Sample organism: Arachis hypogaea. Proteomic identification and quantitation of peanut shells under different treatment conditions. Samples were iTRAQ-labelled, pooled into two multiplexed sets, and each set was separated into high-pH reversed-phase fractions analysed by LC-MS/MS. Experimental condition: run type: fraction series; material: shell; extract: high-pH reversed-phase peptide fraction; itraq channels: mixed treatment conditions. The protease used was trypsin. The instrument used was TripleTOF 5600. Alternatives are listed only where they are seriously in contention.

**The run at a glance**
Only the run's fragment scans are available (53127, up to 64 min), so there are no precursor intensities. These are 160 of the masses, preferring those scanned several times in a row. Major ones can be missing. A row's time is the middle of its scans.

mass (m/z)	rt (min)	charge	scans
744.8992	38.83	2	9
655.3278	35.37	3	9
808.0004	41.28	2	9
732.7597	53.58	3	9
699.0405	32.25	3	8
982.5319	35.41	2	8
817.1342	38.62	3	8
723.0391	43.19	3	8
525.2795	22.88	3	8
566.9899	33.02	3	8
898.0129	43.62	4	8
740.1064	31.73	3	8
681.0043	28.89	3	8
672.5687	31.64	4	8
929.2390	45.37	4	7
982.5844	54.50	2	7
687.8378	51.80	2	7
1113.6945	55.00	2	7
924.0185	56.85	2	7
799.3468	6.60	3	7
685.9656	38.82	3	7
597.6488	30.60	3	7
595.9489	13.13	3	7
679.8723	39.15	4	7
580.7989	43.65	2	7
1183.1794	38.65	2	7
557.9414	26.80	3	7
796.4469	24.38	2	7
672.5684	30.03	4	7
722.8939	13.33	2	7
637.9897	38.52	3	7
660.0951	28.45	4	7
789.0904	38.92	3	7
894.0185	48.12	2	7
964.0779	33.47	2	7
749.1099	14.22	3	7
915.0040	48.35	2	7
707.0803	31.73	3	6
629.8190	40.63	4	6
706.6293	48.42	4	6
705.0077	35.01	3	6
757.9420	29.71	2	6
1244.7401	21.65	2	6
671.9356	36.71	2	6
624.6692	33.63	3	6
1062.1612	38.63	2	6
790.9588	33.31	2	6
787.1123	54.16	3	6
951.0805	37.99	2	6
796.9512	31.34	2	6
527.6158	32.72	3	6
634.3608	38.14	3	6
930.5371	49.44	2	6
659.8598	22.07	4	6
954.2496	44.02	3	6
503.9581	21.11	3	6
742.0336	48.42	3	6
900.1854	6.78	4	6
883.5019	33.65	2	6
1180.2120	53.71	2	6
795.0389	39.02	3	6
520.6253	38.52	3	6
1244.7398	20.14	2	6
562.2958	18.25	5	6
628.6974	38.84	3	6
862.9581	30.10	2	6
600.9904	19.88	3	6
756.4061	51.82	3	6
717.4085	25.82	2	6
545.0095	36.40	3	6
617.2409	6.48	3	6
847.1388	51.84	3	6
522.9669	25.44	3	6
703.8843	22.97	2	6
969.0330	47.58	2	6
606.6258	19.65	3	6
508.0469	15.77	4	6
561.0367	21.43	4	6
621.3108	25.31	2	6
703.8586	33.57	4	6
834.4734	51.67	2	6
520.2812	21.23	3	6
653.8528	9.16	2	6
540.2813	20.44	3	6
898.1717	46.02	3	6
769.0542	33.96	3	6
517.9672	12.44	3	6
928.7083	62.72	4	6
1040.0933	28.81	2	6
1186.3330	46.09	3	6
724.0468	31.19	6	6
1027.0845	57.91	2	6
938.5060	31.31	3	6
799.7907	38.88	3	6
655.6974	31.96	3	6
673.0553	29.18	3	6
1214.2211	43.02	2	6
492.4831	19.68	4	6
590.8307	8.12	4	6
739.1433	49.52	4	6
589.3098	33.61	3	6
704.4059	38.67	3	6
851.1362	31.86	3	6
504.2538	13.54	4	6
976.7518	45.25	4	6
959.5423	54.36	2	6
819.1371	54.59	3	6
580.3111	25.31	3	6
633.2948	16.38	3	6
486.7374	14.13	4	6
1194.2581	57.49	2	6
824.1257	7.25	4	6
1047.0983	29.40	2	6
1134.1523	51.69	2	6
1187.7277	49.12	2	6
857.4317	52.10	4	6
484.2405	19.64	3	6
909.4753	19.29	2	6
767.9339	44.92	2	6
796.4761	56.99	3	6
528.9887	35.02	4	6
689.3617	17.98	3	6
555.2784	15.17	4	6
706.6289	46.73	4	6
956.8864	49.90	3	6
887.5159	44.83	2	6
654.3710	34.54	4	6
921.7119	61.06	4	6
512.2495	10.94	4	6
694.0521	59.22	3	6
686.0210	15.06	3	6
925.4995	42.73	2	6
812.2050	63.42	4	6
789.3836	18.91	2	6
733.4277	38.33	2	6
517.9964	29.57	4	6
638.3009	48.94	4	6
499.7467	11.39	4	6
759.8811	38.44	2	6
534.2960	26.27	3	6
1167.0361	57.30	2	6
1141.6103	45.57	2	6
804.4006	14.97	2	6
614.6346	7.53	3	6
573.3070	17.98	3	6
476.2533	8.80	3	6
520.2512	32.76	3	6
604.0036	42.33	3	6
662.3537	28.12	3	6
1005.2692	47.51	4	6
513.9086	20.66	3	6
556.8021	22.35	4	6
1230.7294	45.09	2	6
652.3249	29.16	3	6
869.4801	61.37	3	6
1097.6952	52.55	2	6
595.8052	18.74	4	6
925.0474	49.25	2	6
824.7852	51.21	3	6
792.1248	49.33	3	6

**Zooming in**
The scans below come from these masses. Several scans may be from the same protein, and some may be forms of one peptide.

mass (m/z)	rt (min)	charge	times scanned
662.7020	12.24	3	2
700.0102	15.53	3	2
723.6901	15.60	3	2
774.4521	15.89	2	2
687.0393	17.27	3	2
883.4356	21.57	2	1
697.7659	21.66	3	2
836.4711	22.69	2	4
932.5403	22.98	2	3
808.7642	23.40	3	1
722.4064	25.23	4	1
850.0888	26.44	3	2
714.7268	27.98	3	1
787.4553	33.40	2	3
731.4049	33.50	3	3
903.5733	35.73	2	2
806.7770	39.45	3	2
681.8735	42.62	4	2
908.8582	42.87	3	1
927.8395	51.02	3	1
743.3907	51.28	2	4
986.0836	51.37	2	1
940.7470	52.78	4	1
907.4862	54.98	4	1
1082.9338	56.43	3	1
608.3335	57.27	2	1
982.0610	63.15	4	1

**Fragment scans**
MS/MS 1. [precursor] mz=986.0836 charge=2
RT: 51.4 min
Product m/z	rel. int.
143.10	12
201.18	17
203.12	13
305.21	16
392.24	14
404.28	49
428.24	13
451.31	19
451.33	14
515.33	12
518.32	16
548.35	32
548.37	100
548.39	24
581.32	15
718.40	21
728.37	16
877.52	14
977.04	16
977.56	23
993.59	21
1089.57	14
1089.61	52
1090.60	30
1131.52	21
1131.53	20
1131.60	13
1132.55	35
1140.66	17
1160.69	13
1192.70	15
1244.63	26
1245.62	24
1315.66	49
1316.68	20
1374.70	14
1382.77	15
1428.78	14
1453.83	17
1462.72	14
Fragment ions: y(5) = 515.33, y(9) = 993.59, y(10) = 1140.66, y(12) = 1382.77, y(13) = 1453.83, b(1) = 404.28, b(2) = 518.32, b(4) = 718.40, b(8) = 1192.70, precursor-NH3^2 = 977.56
Top hit: [iTRAQ8plex]-VNAELFTLTYGAIVR [99%]
From: Trafficking protein particle complex subunit (Ahy_A03g014999, A0A445DZC1)

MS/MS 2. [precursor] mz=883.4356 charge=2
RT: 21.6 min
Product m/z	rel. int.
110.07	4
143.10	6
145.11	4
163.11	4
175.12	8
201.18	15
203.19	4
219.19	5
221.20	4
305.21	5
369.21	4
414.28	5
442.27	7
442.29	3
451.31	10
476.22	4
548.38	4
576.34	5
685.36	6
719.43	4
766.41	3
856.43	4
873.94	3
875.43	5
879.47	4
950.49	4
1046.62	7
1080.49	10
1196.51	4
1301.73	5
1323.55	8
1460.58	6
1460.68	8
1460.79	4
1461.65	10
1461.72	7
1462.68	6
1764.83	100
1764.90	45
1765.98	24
Fragment ions: y(1) = 175.12, y(3) = 476.22, y(8) = 1080.49, y(10) = 1323.55, b(1) = 442.27, b(3) = 685.36, a(1) = 414.28, imm H = 110.07, intact tag = 305.21
Top hit: [iTRAQ8plex]-HQDMSWTVWDR picked at isotope +1 [35%]
From: E1 ubiquitin-activating enzyme (Ahy_A07g032472, A0A445C6Y4), if the peptide is right

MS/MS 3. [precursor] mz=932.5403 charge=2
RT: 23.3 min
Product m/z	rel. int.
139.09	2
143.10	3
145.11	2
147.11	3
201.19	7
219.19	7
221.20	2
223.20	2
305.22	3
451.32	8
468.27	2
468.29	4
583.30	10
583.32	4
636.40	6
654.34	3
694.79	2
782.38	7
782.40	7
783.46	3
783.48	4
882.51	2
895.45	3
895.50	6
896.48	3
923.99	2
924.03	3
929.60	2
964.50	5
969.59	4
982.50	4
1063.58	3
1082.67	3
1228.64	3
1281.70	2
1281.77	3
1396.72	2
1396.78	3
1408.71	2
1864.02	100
Fragment ions: y(1) = 451.32, y(3) = 636.40, y(4) = 783.46, y(6) = 969.59, y(7) = 1082.67, y(10) = 1396.78, b(1) = 468.27, b(2) = 583.30, b(3) = 654.34, b(4) = 782.40, b(5) = 895.50, b(6) = 982.50, b(8) = 1228.64, b(6)-H2O = 964.50, b(7)-H2O = 1063.58, b(10)-NH3 = 1396.72
Top hit: [iTRAQ8plex]-YDAQISVFGQK[iTRAQ8plex] [99%]
From: E1 ubiquitin-activating enzyme (Ahy_A07g032472, A0A445C6Y4)

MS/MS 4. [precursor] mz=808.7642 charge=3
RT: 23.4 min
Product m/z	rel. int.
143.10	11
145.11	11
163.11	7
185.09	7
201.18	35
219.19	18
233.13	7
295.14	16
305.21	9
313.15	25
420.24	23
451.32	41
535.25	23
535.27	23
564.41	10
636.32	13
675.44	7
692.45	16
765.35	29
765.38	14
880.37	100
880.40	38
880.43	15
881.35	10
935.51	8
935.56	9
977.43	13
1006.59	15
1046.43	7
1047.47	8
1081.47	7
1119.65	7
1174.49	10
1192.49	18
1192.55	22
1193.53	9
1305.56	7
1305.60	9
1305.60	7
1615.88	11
Fragment ions: y(1) = 451.32, y(2) = 564.41, y(3) = 692.45, y(5) = 935.56, y(6) = 1006.59, y(7) = 1119.65, b(1) = 420.24, b(2) = 535.27, b(3) = 636.32, b(4) = 765.35, b(5) = 880.37, b(6) = 977.43, b(8) = 1192.55, b(9) = 1305.60, y(3)-NH3 = 675.44, internal PS = 185.09, internal PSQ-H2O = 295.14, internal PSQ = 313.15, intact tag = 305.21
Top hit: [iTRAQ8plex]-DDTEDPSQLIANEQLK[iTRAQ8plex] [99%]
From: Hyaluronan/mRNA-binding protein domain-containing protein (Ahy_A04g017818, A0A445DC77)

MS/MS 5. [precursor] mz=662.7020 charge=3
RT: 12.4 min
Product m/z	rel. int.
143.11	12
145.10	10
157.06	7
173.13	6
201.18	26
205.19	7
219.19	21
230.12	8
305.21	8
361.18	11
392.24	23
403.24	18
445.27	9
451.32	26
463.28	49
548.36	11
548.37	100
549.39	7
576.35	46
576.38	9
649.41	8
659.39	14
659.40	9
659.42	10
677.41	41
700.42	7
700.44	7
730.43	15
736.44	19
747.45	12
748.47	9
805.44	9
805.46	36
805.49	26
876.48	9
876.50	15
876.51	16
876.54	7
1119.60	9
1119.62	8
Fragment ions: y(1) = 451.32, y(2) = 548.37, y(3) = 649.41, y(4) = 736.44, b(1) = 392.24, b(2) = 463.28, b(3) = 576.35, b(4) = 677.41, b(6) = 805.46, b(7) = 876.51, b(2)-H2O = 445.27, b(4)-H2O = 659.40, b(5)-H2O = 730.43, b(10)-H2O = 1119.60, intact tag = 305.21
Top hit: [iTRAQ8plex]-SAITAGASSSLSTPK[iTRAQ8plex] [99%]
From: RRM domain-containing protein (Ahy_A05g024753, A0A445D6I7)

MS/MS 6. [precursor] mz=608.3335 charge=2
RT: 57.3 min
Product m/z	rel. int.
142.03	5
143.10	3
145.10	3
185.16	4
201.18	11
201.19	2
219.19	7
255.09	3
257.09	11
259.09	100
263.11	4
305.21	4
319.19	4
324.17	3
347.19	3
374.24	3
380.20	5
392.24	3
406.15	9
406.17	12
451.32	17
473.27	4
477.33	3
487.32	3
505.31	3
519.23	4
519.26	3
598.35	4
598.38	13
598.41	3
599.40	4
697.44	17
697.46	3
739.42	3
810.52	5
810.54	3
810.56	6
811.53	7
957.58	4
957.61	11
Fragment ions: none
Top hit: no reliable match

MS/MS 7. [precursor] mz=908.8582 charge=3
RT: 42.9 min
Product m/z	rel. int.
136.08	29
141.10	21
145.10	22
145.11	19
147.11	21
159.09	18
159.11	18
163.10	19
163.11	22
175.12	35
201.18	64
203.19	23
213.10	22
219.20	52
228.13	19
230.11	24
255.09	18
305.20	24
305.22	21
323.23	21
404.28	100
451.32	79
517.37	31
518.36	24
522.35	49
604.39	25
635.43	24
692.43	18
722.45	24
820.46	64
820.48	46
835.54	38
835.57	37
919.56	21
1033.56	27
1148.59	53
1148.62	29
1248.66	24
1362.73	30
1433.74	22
Fragment ions: y(1) = 451.32, y(2) = 522.35, y(3) = 635.43, b(1) = 404.28, b(2) = 517.37, b(3) = 604.39, b(5) = 820.48, b(8) = 1148.62, b(10) = 1362.73, b(11) = 1433.74
Top hit: [iTRAQ8plex]-VLSSEVNDVDATQQVLSLAK[iTRAQ8plex] [99%]
From: ATP-dependent (S)-NAD(P)H-hydrate dehydratase (Ahy_A10g050581, A0A445B9V8)

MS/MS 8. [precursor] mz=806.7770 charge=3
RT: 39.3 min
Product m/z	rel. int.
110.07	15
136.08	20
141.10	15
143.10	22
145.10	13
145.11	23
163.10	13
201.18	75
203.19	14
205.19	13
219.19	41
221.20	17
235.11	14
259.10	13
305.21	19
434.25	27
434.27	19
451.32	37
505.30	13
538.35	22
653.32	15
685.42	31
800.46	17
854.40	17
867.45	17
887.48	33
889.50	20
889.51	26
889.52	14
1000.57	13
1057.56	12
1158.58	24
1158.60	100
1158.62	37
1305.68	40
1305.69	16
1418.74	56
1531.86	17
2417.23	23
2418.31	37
Fragment ions: y(1) = 451.32, y(2) = 538.35, y(3) = 685.42, y(4) = 800.46, y(5) = 887.48, y(6) = 1000.57, b(1) = 434.25, b(5) = 889.51, b(8) = 1158.60, b(9) = 1305.68, b(10) = 1418.74, b(11) = 1531.86, b(13)^2 = 867.45, precursor = 2418.31, intact tag = 305.21
Top hit: [iTRAQ8plex]-EALRDPGDFLLSDFSK[iTRAQ8plex] [99%]
From: E1 ubiquitin-activating enzyme (Ahy_A07g032472, A0A445C6Y4)

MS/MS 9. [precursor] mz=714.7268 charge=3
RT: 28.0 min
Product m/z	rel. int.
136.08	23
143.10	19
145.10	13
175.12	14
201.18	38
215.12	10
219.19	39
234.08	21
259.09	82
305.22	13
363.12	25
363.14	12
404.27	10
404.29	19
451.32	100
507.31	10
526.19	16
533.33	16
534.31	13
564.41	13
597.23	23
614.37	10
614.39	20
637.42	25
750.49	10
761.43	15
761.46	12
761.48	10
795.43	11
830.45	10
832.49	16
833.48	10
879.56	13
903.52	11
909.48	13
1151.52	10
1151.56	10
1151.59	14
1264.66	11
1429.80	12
Fragment ions: y(1) = 451.32, y(3) = 637.42, y(4) = 750.49, b(7) = 1151.56, b(8) = 1264.66
Top hit: [iTRAQ8plex]-IENFNDNIGALSVK[iTRAQ8plex] [70%]
From: NADP-dependent oxidoreductase domain-containing protein (Ahy_Scaffold8g108553, A0A444WNI4), if the peptide is right

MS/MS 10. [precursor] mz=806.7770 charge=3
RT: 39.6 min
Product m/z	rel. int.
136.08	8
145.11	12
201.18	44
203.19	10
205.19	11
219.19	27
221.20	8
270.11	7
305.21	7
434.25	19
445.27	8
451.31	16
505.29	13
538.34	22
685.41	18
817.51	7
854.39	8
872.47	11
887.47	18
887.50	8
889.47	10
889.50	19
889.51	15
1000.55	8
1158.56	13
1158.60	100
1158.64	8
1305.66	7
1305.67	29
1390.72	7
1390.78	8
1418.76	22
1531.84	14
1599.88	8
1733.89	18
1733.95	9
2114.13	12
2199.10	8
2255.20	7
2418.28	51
Same precursor as scan 8 and at about the same time. The peaks in common include scan 8's b(8), b(9), b(10), b(11), y(1), y(2), y(3) and y(5).
Fragment ions: y(1) = 451.31, y(2) = 538.34, y(3) = 685.41, y(5) = 887.47, y(6) = 1000.55, b(1) = 434.25, b(2) = 505.29, b(5) = 889.51, b(8) = 1158.60, b(9) = 1305.67, b(10) = 1418.76, b(11) = 1531.84, b(13) = 1733.89, b(5)-NH3 = 872.47, precursor = 2418.28, internal DPG = 270.11
Top hit: [iTRAQ8plex]-EALRDPGDFLLSDFSK[iTRAQ8plex] [99%]
From: E1 ubiquitin-activating enzyme (Ahy_A07g032472, A0A445C6Y4)

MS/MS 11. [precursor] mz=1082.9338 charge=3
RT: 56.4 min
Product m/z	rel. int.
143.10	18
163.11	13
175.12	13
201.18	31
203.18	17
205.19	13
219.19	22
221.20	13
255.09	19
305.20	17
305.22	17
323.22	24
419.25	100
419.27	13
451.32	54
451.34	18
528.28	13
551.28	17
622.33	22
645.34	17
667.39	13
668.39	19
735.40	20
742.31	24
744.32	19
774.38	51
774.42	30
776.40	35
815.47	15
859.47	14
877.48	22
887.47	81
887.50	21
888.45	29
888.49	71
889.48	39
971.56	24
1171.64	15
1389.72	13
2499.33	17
Fragment ions: none
Top hit: unassigned

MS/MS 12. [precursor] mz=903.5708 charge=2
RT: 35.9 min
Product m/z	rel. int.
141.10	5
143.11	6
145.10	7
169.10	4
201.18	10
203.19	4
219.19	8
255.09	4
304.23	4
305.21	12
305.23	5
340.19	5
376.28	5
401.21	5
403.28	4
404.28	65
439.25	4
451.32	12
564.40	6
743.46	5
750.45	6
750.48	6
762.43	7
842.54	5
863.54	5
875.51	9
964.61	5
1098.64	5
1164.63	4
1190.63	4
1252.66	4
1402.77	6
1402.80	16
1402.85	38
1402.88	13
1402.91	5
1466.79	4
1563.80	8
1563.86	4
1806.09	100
Fragment ions: y(1) = 451.32, y(2) = 564.40, y(4) = 750.45, y(5) = 863.54, y(6) = 964.61, y(10) = 1402.85, b(1) = 404.28, b(4) = 743.46, b(5) = 842.54, a(1) = 376.28, internal PIE = 340.19, internal TIGE = 401.21, internal PIEV = 439.25
Top hit: [iTRAQ8plex]-VPIEVTIGELK[iTRAQ8plex] [99%]
From: NADP-dependent oxidoreductase domain-containing protein (Ahy_Scaffold8g108553, A0A444WNI4)

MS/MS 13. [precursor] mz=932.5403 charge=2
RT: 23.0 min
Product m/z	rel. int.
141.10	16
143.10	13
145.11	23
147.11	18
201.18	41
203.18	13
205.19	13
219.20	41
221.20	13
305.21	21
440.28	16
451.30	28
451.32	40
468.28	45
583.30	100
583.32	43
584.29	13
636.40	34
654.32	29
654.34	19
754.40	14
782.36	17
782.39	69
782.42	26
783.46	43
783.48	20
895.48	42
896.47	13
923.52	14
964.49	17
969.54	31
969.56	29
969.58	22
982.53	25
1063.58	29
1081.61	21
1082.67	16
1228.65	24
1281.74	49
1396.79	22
The same precursor as scan 3 and at about the same time. The peaks in common include that scan's b(4), b(5), b(8), y(1), y(3), y(4), y(7) and y(10).
Fragment ions: y(1) = 451.32, y(3) = 636.40, y(4) = 783.46, y(6) = 969.56, y(7) = 1082.67, y(9) = 1281.74, y(10) = 1396.79, b(1) = 468.28, b(2) = 583.30, b(3) = 654.34, b(4) = 782.39, b(5) = 895.48, b(6) = 982.53, b(8) = 1228.65, b(6)-H2O = 964.49, b(7)-H2O = 1063.58, a(1) = 440.28, a(4) = 754.40, precursor-H2O^2 = 923.52
Top hit: [iTRAQ8plex]-YDAQISVFGQK[iTRAQ8plex] [99%]
From: E1 ubiquitin-activating enzyme (Ahy_A07g032472, A0A445C6Y4)

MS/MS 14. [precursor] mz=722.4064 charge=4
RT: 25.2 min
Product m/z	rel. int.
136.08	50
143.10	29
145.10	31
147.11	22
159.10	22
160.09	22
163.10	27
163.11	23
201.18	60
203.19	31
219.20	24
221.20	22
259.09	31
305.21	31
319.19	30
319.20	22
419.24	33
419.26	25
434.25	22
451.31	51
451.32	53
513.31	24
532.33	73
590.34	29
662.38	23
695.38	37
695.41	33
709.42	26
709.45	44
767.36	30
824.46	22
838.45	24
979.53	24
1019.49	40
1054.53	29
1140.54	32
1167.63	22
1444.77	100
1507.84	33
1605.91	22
Fragment ions: y(4) = 513.31, y(6) = 709.45, y(11) = 1507.84, b(1) = 419.26, b(2) = 532.33, b(3) = 695.41, b(4) = 824.46, b(6) = 1054.53, b(7) = 1167.63, imm Y = 136.08
Top hit: [iTRAQ8plex]-NIYETELLVGDGHK[iTRAQ8plex]PVPLQR [90%]
From: Intron-binding protein aquarius (Ahy_B02g059565, A0A445AGU3)

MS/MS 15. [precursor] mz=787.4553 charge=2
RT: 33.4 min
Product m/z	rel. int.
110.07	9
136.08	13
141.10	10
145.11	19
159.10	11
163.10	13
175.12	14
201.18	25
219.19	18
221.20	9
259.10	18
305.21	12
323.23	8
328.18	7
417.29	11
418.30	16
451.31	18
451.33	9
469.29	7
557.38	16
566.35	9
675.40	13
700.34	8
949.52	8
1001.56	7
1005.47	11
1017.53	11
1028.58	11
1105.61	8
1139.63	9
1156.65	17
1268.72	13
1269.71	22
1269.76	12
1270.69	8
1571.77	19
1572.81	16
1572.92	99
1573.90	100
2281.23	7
Fragment ions: y(1) = 175.12, y(5) = 557.38, y(9) = 1028.58, y(10) = 1156.65, b(1) = 418.30, b(3) = 675.40, y(10)-NH3 = 1139.63, intact tag = 305.21
Top hit: [iTRAQ8plex]-LQELNN[Deamidated]AVLVR [65%]; [iTRAQ8plex]-LQELN[Deamidated]NAVLVR [10%]
These differ only in where the modification sits.
From: E1 ubiquitin-activating enzyme (Ahy_A07g032472, A0A445C6Y4), if the peptide is right

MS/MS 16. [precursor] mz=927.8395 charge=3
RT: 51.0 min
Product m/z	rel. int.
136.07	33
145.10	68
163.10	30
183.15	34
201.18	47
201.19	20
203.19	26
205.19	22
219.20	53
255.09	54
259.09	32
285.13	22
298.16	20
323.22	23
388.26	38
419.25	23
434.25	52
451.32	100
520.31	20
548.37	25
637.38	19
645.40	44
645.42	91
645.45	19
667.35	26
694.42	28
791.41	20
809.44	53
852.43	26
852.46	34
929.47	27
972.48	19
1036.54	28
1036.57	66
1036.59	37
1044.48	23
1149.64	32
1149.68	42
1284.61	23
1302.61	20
Fragment ions: y(1) = 451.32, y(2) = 548.37, y(3) = 645.42, y(3)^2 = 323.22, b(1) = 419.25, b(2) = 520.31, b(5) = 852.46, b(7) = 1036.57, b(8) = 1149.68
Top hit: [iTRAQ8plex]-NTFANLALPLFSM[Oxidation]AEPVPPK[iTRAQ8plex] [90%]
From: E1 ubiquitin-activating enzyme (Ahy_A07g032472, A0A445C6Y4)

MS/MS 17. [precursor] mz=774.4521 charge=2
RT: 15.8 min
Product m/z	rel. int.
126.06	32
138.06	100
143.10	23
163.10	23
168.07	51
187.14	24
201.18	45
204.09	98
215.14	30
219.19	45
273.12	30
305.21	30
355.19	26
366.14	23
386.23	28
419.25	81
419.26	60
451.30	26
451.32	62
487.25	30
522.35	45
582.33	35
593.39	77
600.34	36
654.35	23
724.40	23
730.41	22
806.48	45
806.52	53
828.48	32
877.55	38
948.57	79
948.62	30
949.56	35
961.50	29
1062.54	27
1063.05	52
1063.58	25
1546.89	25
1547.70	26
Fragment ions: y(1) = 451.32, y(2) = 522.35, y(3) = 593.39, y(5) = 806.52, y(6) = 877.55, y(7) = 948.57, b(2) = 215.14, b(5) = 487.25, b(6) = 600.34, b(4)-H2O = 355.19, b(6)-H2O = 582.33, b(7)-NH3 = 654.35, b(8)-H2O = 724.40, a(2) = 187.14, intact tag = 305.21
Top hit: TISANIAANVAAK[iTRAQ8plex] [99%]
From: Malic enzyme (Ahy_A05g023259, A0A445D2W2)

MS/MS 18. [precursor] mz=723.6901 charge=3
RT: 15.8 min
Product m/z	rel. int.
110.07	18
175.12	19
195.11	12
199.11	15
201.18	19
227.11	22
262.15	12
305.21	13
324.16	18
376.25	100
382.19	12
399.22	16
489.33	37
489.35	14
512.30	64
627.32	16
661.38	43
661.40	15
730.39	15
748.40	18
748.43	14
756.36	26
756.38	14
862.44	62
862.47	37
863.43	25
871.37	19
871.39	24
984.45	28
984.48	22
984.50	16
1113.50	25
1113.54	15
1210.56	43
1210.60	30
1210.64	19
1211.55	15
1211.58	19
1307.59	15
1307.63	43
Fragment ions: y(1) = 175.12, y(2) = 262.15, y(3) = 399.22, y(4) = 512.30, y(5) = 627.32, y(6) = 756.36, y(7) = 871.39, y(8) = 984.48, y(9) = 1113.54, y(10) = 1210.56, y(11) = 1307.63, b(1) = 376.25, b(2) = 489.33, b(4) = 661.38, b(5) = 748.43, b(6) = 862.44, y(3)-NH3 = 382.19, b(5)-H2O = 730.39, internal PP = 195.11, internal PE-CO = 199.11, internal PE = 227.11, internal PPE = 324.16, imm H = 110.07
Top hit: [iTRAQ8plex]-ALGDSNPPEIDEDLHSR [99%]
From: E1 ubiquitin-activating enzyme (Ahy_A07g032472, A0A445C6Y4)

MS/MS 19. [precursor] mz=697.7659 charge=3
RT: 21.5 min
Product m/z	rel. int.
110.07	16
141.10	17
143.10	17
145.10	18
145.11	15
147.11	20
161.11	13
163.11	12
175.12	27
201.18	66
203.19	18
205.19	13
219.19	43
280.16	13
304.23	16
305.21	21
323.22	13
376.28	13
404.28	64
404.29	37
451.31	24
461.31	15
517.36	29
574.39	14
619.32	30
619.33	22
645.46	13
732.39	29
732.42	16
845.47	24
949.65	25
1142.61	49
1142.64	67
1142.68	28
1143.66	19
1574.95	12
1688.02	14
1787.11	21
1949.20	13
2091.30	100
Fragment ions: y(1) = 175.12, y(7) = 619.32, y(8) = 732.39, y(9) = 845.47, y(12) = 1142.64, y(13) = 1574.95, y(14) = 1688.02, b(1) = 404.28, b(2) = 517.36, b(3) = 949.65, a(1) = 376.28, precursor = 2091.30, intact tag = 305.21
Top hit: [iTRAQ8plex]-VIK[iTRAQ8plex]PTVLIGSSGVGR [99%]
From: a variant or close relative of Malic enzyme (Ahy_A05g023259, A0A445D2W2)

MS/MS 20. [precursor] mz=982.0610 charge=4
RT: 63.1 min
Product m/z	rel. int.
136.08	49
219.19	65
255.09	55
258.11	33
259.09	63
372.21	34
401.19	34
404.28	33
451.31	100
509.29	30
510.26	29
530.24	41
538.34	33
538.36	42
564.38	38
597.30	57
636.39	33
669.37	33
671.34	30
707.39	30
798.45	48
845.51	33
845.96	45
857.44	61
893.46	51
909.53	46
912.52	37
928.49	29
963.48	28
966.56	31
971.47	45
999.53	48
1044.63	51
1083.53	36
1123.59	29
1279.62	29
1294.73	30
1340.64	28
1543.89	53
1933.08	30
Fragment ions: y(1) = 451.31, y(2) = 538.36, y(4) = 798.45, b(12) = 1543.89, b(13)^2 = 845.96, b(16)^2 = 966.56, b(20)^2 = 1123.59, b(24)^2 = 1294.73
Top hit: [iTRAQ8plex]-LIGGTLADHTFLFLGAGEAGTGIAELIALEMSK[iTRAQ8plex] [60%]
From: Malic enzyme (Ahy_A05g023259, A0A445D2W2), if the peptide is right

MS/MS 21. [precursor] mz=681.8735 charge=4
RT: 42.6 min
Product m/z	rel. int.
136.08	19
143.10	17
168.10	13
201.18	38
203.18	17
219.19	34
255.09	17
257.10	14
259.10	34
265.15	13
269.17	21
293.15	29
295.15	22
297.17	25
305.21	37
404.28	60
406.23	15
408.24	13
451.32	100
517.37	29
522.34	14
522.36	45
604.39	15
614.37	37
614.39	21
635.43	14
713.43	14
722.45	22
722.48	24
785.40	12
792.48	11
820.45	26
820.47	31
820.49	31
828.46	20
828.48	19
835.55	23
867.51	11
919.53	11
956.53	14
Same neutral mass as scan 7, at another charge and at about the same time. Shared peaks include that scan's b(1), b(2), b(3), b(5), y(1), y(2) and y(3).
Fragment ions: y(1) = 451.32, y(2) = 522.36, y(3) = 635.43, y(4) = 722.48, y(5) = 835.55, b(1) = 404.28, b(2) = 517.37, b(3) = 604.39, b(5) = 820.47, b(6) = 919.53, intact tag = 305.21
Top hit: [iTRAQ8plex]-VLSSEVNDVDATQQVLSLAK[iTRAQ8plex] [99%]
From: ATP-dependent (S)-NAD(P)H-hydrate dehydratase (Ahy_A10g050581, A0A445B9V8)

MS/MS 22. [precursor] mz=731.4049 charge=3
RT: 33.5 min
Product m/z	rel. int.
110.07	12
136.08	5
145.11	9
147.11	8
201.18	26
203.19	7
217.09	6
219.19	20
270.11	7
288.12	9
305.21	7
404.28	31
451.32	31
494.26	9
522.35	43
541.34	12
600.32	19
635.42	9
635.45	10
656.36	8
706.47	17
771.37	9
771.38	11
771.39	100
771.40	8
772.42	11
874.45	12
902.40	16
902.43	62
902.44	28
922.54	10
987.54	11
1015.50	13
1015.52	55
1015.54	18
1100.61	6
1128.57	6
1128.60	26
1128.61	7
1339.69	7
Fragment ions: y(1) = 451.32, y(2) = 522.35, y(3) = 635.45, y(4) = 706.47, y(6) = 922.54, b(1) = 404.28, b(2) = 541.34, b(3) = 656.36, b(4) = 771.39, b(5) = 902.43, b(6) = 1015.52, b(7) = 1128.60, b(8)^2 = 600.32, b(10)-H2O = 1339.69, a(7) = 1100.61, internal ASE = 288.12, imm H = 110.07
Top hit: [iTRAQ8plex]-VHDDMLLAASEALAK[iTRAQ8plex] [99%]
From: Malic enzyme (Ahy_A05g023259, A0A445D2W2)

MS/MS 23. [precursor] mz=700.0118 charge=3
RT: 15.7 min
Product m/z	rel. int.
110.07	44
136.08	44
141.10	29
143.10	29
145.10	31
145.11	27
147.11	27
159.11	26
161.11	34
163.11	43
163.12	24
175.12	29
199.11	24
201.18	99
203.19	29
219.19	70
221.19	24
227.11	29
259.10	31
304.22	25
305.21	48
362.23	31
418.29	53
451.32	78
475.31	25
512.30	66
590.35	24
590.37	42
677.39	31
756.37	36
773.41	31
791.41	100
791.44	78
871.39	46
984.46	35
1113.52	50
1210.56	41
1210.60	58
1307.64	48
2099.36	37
Relative to scan 18, the neutral mass is about 71.03 Da lighter. Shared peaks include scan 18's y(4), y(6), y(7), y(8), y(9), y(10) and y(11). Moved by the same mass: scan 18's b(4) to 590.35 (b(3) here), b(5) to 677.39 (b(4) here), b(6) to 791.41 (b(5) here).
Fragment ions: y(4) = 512.30, y(6) = 756.37, y(7) = 871.39, y(8) = 984.46, y(9) = 1113.52, y(10) = 1210.56, y(11) = 1307.64, b(2) = 475.31, b(3) = 590.35, b(4) = 677.39, b(5) = 791.41, b(5)-H2O = 773.41, imm H = 110.07, intact tag = 305.21
Top hit: [iTRAQ8plex]-LGDSNPPEIDEDLHSR [99%]
From: E1 ubiquitin-activating enzyme (Ahy_A07g032472, A0A445C6Y4)

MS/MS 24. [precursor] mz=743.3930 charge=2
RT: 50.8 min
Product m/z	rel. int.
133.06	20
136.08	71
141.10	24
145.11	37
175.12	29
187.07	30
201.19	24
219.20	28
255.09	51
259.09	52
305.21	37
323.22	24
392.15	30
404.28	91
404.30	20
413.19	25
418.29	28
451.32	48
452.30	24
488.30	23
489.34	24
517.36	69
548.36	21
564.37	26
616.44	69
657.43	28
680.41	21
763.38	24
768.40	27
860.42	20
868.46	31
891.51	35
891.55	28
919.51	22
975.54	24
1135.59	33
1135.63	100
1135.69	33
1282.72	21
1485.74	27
Fragment ions: y(1) = 133.06, b(1) = 404.28, b(2) = 517.36, b(3) = 616.44, b(5) = 891.55, b(7) = 1135.63, b(8) = 1282.72, y(2)-NH3 = 187.07, internal FED = 392.15
Top hit: [iTRAQ8plex]-VLVQFEDFAN [99%]
From: Malic enzyme (Ahy_A05g023259, A0A445D2W2)

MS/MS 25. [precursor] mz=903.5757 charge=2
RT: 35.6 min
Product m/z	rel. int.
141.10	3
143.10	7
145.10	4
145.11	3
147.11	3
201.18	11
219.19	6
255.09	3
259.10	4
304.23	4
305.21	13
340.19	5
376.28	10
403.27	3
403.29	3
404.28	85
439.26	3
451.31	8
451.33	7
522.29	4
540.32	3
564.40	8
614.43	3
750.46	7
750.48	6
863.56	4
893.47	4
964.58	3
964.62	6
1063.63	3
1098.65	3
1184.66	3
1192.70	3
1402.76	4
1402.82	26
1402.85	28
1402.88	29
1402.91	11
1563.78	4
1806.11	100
Same precursor as scan 12 and at about the same time. The peaks in common include that scan's b(1), y(2), y(4), y(5), y(6) and y(10).
Fragment ions: y(1) = 451.31, y(2) = 564.40, y(4) = 750.46, y(5) = 863.56, y(6) = 964.62, y(8) = 1192.70, y(10) = 1402.85, b(1) = 404.28, b(3) = 614.43, a(1) = 376.28, precursor = 1806.11, internal PIE = 340.19, internal PIEV = 439.26
Top hit: [iTRAQ8plex]-VPIEVTIGELK[iTRAQ8plex] [99%]
From: NADP-dependent oxidoreductase domain-containing protein (Ahy_Scaffold8g108553, A0A444WNI4)

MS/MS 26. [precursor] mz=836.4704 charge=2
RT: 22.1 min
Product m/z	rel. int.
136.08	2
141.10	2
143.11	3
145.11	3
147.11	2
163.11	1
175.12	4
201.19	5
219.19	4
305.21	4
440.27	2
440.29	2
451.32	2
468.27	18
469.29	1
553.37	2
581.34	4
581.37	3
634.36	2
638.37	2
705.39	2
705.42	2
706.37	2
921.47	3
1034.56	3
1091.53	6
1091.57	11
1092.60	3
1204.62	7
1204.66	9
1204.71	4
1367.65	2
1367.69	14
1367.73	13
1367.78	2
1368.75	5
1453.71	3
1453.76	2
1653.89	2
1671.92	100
Fragment ions: y(1) = 175.12, y(6) = 634.36, y(7) = 705.39, y(9) = 921.47, y(10) = 1034.56, y(11) = 1091.57, y(12) = 1204.66, b(1) = 468.27, b(2) = 581.37, a(1) = 440.29, a(2) = 553.37, imm Y = 136.08
Top hit: [iTRAQ8plex]-YIGLSEASASTIR [99%]
From: NADP-dependent oxidoreductase domain-containing protein (Ahy_Scaffold8g108553, A0A444WNI4)

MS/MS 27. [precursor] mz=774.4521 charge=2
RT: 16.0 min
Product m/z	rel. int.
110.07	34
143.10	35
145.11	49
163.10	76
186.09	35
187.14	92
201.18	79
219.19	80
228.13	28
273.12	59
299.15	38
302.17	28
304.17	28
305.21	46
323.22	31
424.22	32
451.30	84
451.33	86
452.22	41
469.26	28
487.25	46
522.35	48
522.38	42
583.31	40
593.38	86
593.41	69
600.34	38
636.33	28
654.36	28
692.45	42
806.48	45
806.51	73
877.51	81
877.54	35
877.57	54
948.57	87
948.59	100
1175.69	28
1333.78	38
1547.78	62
Same precursor as scan 17 and at about the same time. Shared peaks include that scan's b(5), b(6), y(2), y(5), y(6) and y(7).
Fragment ions: y(2) = 522.35, y(5) = 806.51, y(6) = 877.54, y(7) = 948.57, y(9) = 1175.69, y(11) = 1333.78, b(3) = 302.17, b(5) = 487.25, b(6) = 600.34, b(6)-NH3 = 583.31, a(2) = 187.14, internal SAN = 273.12, intact tag = 305.21
Top hit: TISANIAANVAAK[iTRAQ8plex] [99%]
From: Malic enzyme (Ahy_A05g023259, A0A445D2W2)

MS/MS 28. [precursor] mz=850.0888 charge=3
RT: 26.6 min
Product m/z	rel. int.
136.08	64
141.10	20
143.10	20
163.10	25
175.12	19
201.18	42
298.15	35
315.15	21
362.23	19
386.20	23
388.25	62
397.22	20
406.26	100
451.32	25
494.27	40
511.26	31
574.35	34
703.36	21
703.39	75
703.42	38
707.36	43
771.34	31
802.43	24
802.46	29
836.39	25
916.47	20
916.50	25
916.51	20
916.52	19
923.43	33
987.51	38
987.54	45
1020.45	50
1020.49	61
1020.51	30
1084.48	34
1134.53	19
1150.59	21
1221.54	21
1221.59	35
Fragment ions: y(1) = 175.12, y(6) = 771.34, y(9) = 1084.48, y(16)^2 = 923.43, b(1) = 406.26, b(3) = 574.35, b(4) = 703.39, b(5) = 802.46, b(6) = 916.51, b(7) = 987.54, b(8) = 1150.59, y(7)-CH4SO = 836.39, y(11)-CH4SO = 1221.54, imm Y = 136.08
Top hit: [iTRAQ8plex]-TPAEVNAYLSNPSEYTNAM[Oxidation]R [99%]
From: E1 ubiquitin-activating enzyme (Ahy_A07g032472, A0A445C6Y4)

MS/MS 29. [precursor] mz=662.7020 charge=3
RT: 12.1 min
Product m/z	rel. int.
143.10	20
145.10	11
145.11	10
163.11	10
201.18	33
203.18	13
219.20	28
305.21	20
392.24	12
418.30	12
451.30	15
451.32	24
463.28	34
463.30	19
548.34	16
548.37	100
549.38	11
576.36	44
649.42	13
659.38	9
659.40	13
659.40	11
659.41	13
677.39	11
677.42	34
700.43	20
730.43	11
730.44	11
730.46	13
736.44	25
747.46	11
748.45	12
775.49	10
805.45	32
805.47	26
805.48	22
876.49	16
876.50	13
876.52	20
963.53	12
The same precursor as scan 5 and at about the same time. Recurring here: that scan's b(3), b(4), b(6), b(7), y(1), y(2), y(3) and y(4).
Fragment ions: y(1) = 451.32, y(2) = 548.37, y(3) = 649.42, y(4) = 736.44, b(1) = 392.24, b(2) = 463.28, b(3) = 576.36, b(4) = 677.42, b(5) = 748.45, b(6) = 805.47, b(7) = 876.50, b(8) = 963.53, b(4)-H2O = 659.40, b(5)-H2O = 730.44, intact tag = 305.21
Top hit: [iTRAQ8plex]-SAITAGASSSLSTPK[iTRAQ8plex] [99%]
From: RRM domain-containing protein (Ahy_A05g024753, A0A445D6I7)

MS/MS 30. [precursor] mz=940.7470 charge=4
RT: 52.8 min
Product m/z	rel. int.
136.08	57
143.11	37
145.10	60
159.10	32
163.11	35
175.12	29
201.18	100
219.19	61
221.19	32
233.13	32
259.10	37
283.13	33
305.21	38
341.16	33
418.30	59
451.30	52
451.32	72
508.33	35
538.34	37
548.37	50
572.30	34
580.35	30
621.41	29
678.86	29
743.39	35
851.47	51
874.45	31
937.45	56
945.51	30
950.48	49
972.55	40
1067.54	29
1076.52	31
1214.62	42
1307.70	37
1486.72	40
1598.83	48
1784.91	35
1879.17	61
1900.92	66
Fragment ions: y(1) = 451.32, y(2) = 508.33, y(3) = 621.41, y(13)^2 = 874.45, b(8)^2 = 572.30, b(10)^2 = 678.86, b(11)^2 = 743.39, b(12) = 1598.83, b(13) = 1784.91, b(14)^2 = 950.48
Top hit: [iTRAQ8plex]-SVTLHDEGNVELWDLSSNFVFSENDIGK[iTRAQ8plex] [90%]
From: E1 ubiquitin-activating enzyme (Ahy_A07g032472, A0A445C6Y4)

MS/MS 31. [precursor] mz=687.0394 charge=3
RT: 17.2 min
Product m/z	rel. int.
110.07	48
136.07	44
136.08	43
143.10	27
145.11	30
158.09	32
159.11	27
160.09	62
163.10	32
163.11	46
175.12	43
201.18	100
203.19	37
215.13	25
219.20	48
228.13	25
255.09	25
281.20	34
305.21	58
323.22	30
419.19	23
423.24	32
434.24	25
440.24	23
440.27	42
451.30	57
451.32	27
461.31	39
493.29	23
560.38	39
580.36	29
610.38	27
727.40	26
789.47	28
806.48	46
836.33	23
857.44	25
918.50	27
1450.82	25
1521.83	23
Fragment ions: y(1) = 175.12, y(4) = 440.27, y(6) = 610.38, y(8) = 806.48, b(2) = 461.31, b(3) = 560.38, b(5) = 789.47, b(6) = 918.50, y(1)-NH3 = 158.09, y(4)-NH3 = 423.24, imm Y = 136.07, intact tag = 305.21
Top hit: [iTRAQ8plex]-GVVTQEYATPVAVPPAR [90%]
From: Bet v I/Major latex protein domain-containing protein (Ahy_Scaffold6g108207, A0A444WPL4)

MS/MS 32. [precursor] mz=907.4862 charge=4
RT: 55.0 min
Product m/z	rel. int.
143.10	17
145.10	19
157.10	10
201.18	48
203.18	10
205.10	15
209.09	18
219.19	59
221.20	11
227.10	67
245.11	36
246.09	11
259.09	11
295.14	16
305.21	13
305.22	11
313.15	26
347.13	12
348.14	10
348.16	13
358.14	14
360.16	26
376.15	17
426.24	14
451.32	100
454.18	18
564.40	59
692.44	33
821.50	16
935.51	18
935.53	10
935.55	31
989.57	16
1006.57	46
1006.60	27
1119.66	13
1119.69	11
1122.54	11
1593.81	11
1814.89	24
Compared with scan 4, the neutral mass is about 1202.64 Da heavier. Shared peaks include scan 4's y(1), y(2), y(5), y(6) and y(7).
Fragment ions: y(1) = 451.32, y(2) = 564.40, y(4) = 821.50, y(5) = 935.55, y(6) = 1006.57, y(7) = 1119.66, b(2) = 245.11, b(3) = 376.15, y(6)-NH3 = 989.57, b(2)-H2O = 227.10, b(3)-H2O = 358.14, a(3) = 348.16, internal MN = 246.09, internal PSQ-H2O = 295.14, internal PSQ = 313.15
Top hit: [Acetyl]-TTMNPFDLLK[iTRAQ8plex]DDTEDPSQLIANEQLK[iTRAQ8plex] [90%]
From: Hyaluronan/mRNA-binding protein domain-containing protein (Ahy_A04g017818, A0A445DC77)

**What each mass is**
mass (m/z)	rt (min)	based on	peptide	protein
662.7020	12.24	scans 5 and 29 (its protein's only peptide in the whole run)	[iTRAQ8plex]-SAITAGASSSLSTPK[iTRAQ8plex]	RRM domain-containing protein (A0A445D6I7) (rests on one peptide)
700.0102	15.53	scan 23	[iTRAQ8plex]-LGDSNPPEIDEDLHSR	E1 ubiquitin-activating enzyme (A0A445C6Y4)
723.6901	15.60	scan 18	[iTRAQ8plex]-ALGDSNPPEIDEDLHSR	E1 ubiquitin-activating enzyme (A0A445C6Y4)
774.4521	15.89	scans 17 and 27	TISANIAANVAAK[iTRAQ8plex]	Malic enzyme (A0A445D2W2)
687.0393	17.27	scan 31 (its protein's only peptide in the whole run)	[iTRAQ8plex]-GVVTQEYATPVAVPPAR	Bet v I/Major latex protein domain-containing protein (A0A444WPL4) (rests on one peptide)
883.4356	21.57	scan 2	[iTRAQ8plex]-HQDMSWTVWDR picked at isotope +1 (only a guess)	E1 ubiquitin-activating enzyme (A0A445C6Y4), if the peptide is right
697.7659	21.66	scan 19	[iTRAQ8plex]-VIK[iTRAQ8plex]PTVLIGSSGVGR	a variant or close relative of Malic enzyme (A0A445D2W2)
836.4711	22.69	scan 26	[iTRAQ8plex]-YIGLSEASASTIR	NADP-dependent oxidoreductase domain-containing protein (A0A444WNI4)
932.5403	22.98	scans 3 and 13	[iTRAQ8plex]-YDAQISVFGQK[iTRAQ8plex]	E1 ubiquitin-activating enzyme (A0A445C6Y4)
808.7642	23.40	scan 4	[iTRAQ8plex]-DDTEDPSQLIANEQLK[iTRAQ8plex]	Hyaluronan/mRNA-binding protein domain-containing protein (A0A445DC77)
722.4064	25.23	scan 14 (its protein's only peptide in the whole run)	[iTRAQ8plex]-NIYETELLVGDGHK[iTRAQ8plex]PVPLQR	Intron-binding protein aquarius (A0A445AGU3) (rests on one peptide)
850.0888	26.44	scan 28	[iTRAQ8plex]-TPAEVNAYLSNPSEYTNAM[Oxidation]R	E1 ubiquitin-activating enzyme (A0A445C6Y4)
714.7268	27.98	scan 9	[iTRAQ8plex]-IENFNDNIGALSVK[iTRAQ8plex] (uncertain)	NADP-dependent oxidoreductase domain-containing protein (A0A444WNI4), if the peptide is right
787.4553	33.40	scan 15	[iTRAQ8plex]-LQELNN[Deamidated]AVLVR (uncertain)	E1 ubiquitin-activating enzyme (A0A445C6Y4), if the peptide is right
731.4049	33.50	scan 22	[iTRAQ8plex]-VHDDMLLAASEALAK[iTRAQ8plex]	Malic enzyme (A0A445D2W2)
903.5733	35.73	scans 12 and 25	[iTRAQ8plex]-VPIEVTIGELK[iTRAQ8plex]	NADP-dependent oxidoreductase domain-containing protein (A0A444WNI4)
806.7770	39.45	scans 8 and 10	[iTRAQ8plex]-EALRDPGDFLLSDFSK[iTRAQ8plex]	E1 ubiquitin-activating enzyme (A0A445C6Y4)
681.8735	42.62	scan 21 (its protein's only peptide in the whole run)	[iTRAQ8plex]-VLSSEVNDVDATQQVLSLAK[iTRAQ8plex]	ATP-dependent (S)-NAD(P)H-hydrate dehydratase (A0A445B9V8) (rests on one peptide)
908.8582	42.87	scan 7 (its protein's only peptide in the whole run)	[iTRAQ8plex]-VLSSEVNDVDATQQVLSLAK[iTRAQ8plex]	ATP-dependent (S)-NAD(P)H-hydrate dehydratase (A0A445B9V8) (rests on one peptide)
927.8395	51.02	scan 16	[iTRAQ8plex]-NTFANLALPLFSM[Oxidation]AEPVPPK[iTRAQ8plex]	E1 ubiquitin-activating enzyme (A0A445C6Y4)
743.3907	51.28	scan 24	[iTRAQ8plex]-VLVQFEDFAN	Malic enzyme (A0A445D2W2)
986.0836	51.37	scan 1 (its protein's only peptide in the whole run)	[iTRAQ8plex]-VNAELFTLTYGAIVR	Trafficking protein particle complex subunit (A0A445DZC1) (rests on one peptide)
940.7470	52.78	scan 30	[iTRAQ8plex]-SVTLHDEGNVELWDLSSNFVFSENDIGK[iTRAQ8plex]	E1 ubiquitin-activating enzyme (A0A445C6Y4)
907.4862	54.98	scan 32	[Acetyl]-TTMNPFDLLK[iTRAQ8plex]DDTEDPSQLIANEQLK[iTRAQ8plex]	Hyaluronan/mRNA-binding protein domain-containing protein (A0A445DC77)
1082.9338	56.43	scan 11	unknown	-
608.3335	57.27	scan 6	unknown	-
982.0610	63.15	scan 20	[iTRAQ8plex]-LIGGTLADHTFLFLGAGEAGTGIAELIALEMSK[iTRAQ8plex] (uncertain)	Malic enzyme (A0A445D2W2), if the peptide is right

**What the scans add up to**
- Scans 3, 8, 10, 13, 16, 18, 23, 28 and 30: 7 peptides of E1 ubiquitin-activating enzyme (Ahy_A07g032472, A0A445C6Y4). These scans cover residues 170-186, 227-254, 440-455, 581-591, 789-808 and 1061-1080 of its 1186 residues. Scans 2 and 15 may belong here too.
- Scans 4 and 32: 2 peptides of Hyaluronan/mRNA-binding protein domain-containing protein (Ahy_A04g017818, A0A445DC77). These scans cover residues 2-27 of its 366 residues.
- Scans 12, 25 and 26: 2 peptides of NADP-dependent oxidoreductase domain-containing protein (Ahy_Scaffold8g108553, A0A444WNI4). These scans cover residues 153-165 and 496-506 of its 1241 residues. Scan 9 may belong here too.
- Scans 17, 19, 22, 24 and 27: 4 peptides of Malic enzyme (Ahy_A05g023259, A0A445D2W2) or of its close relatives. Scan 20 may belong here too.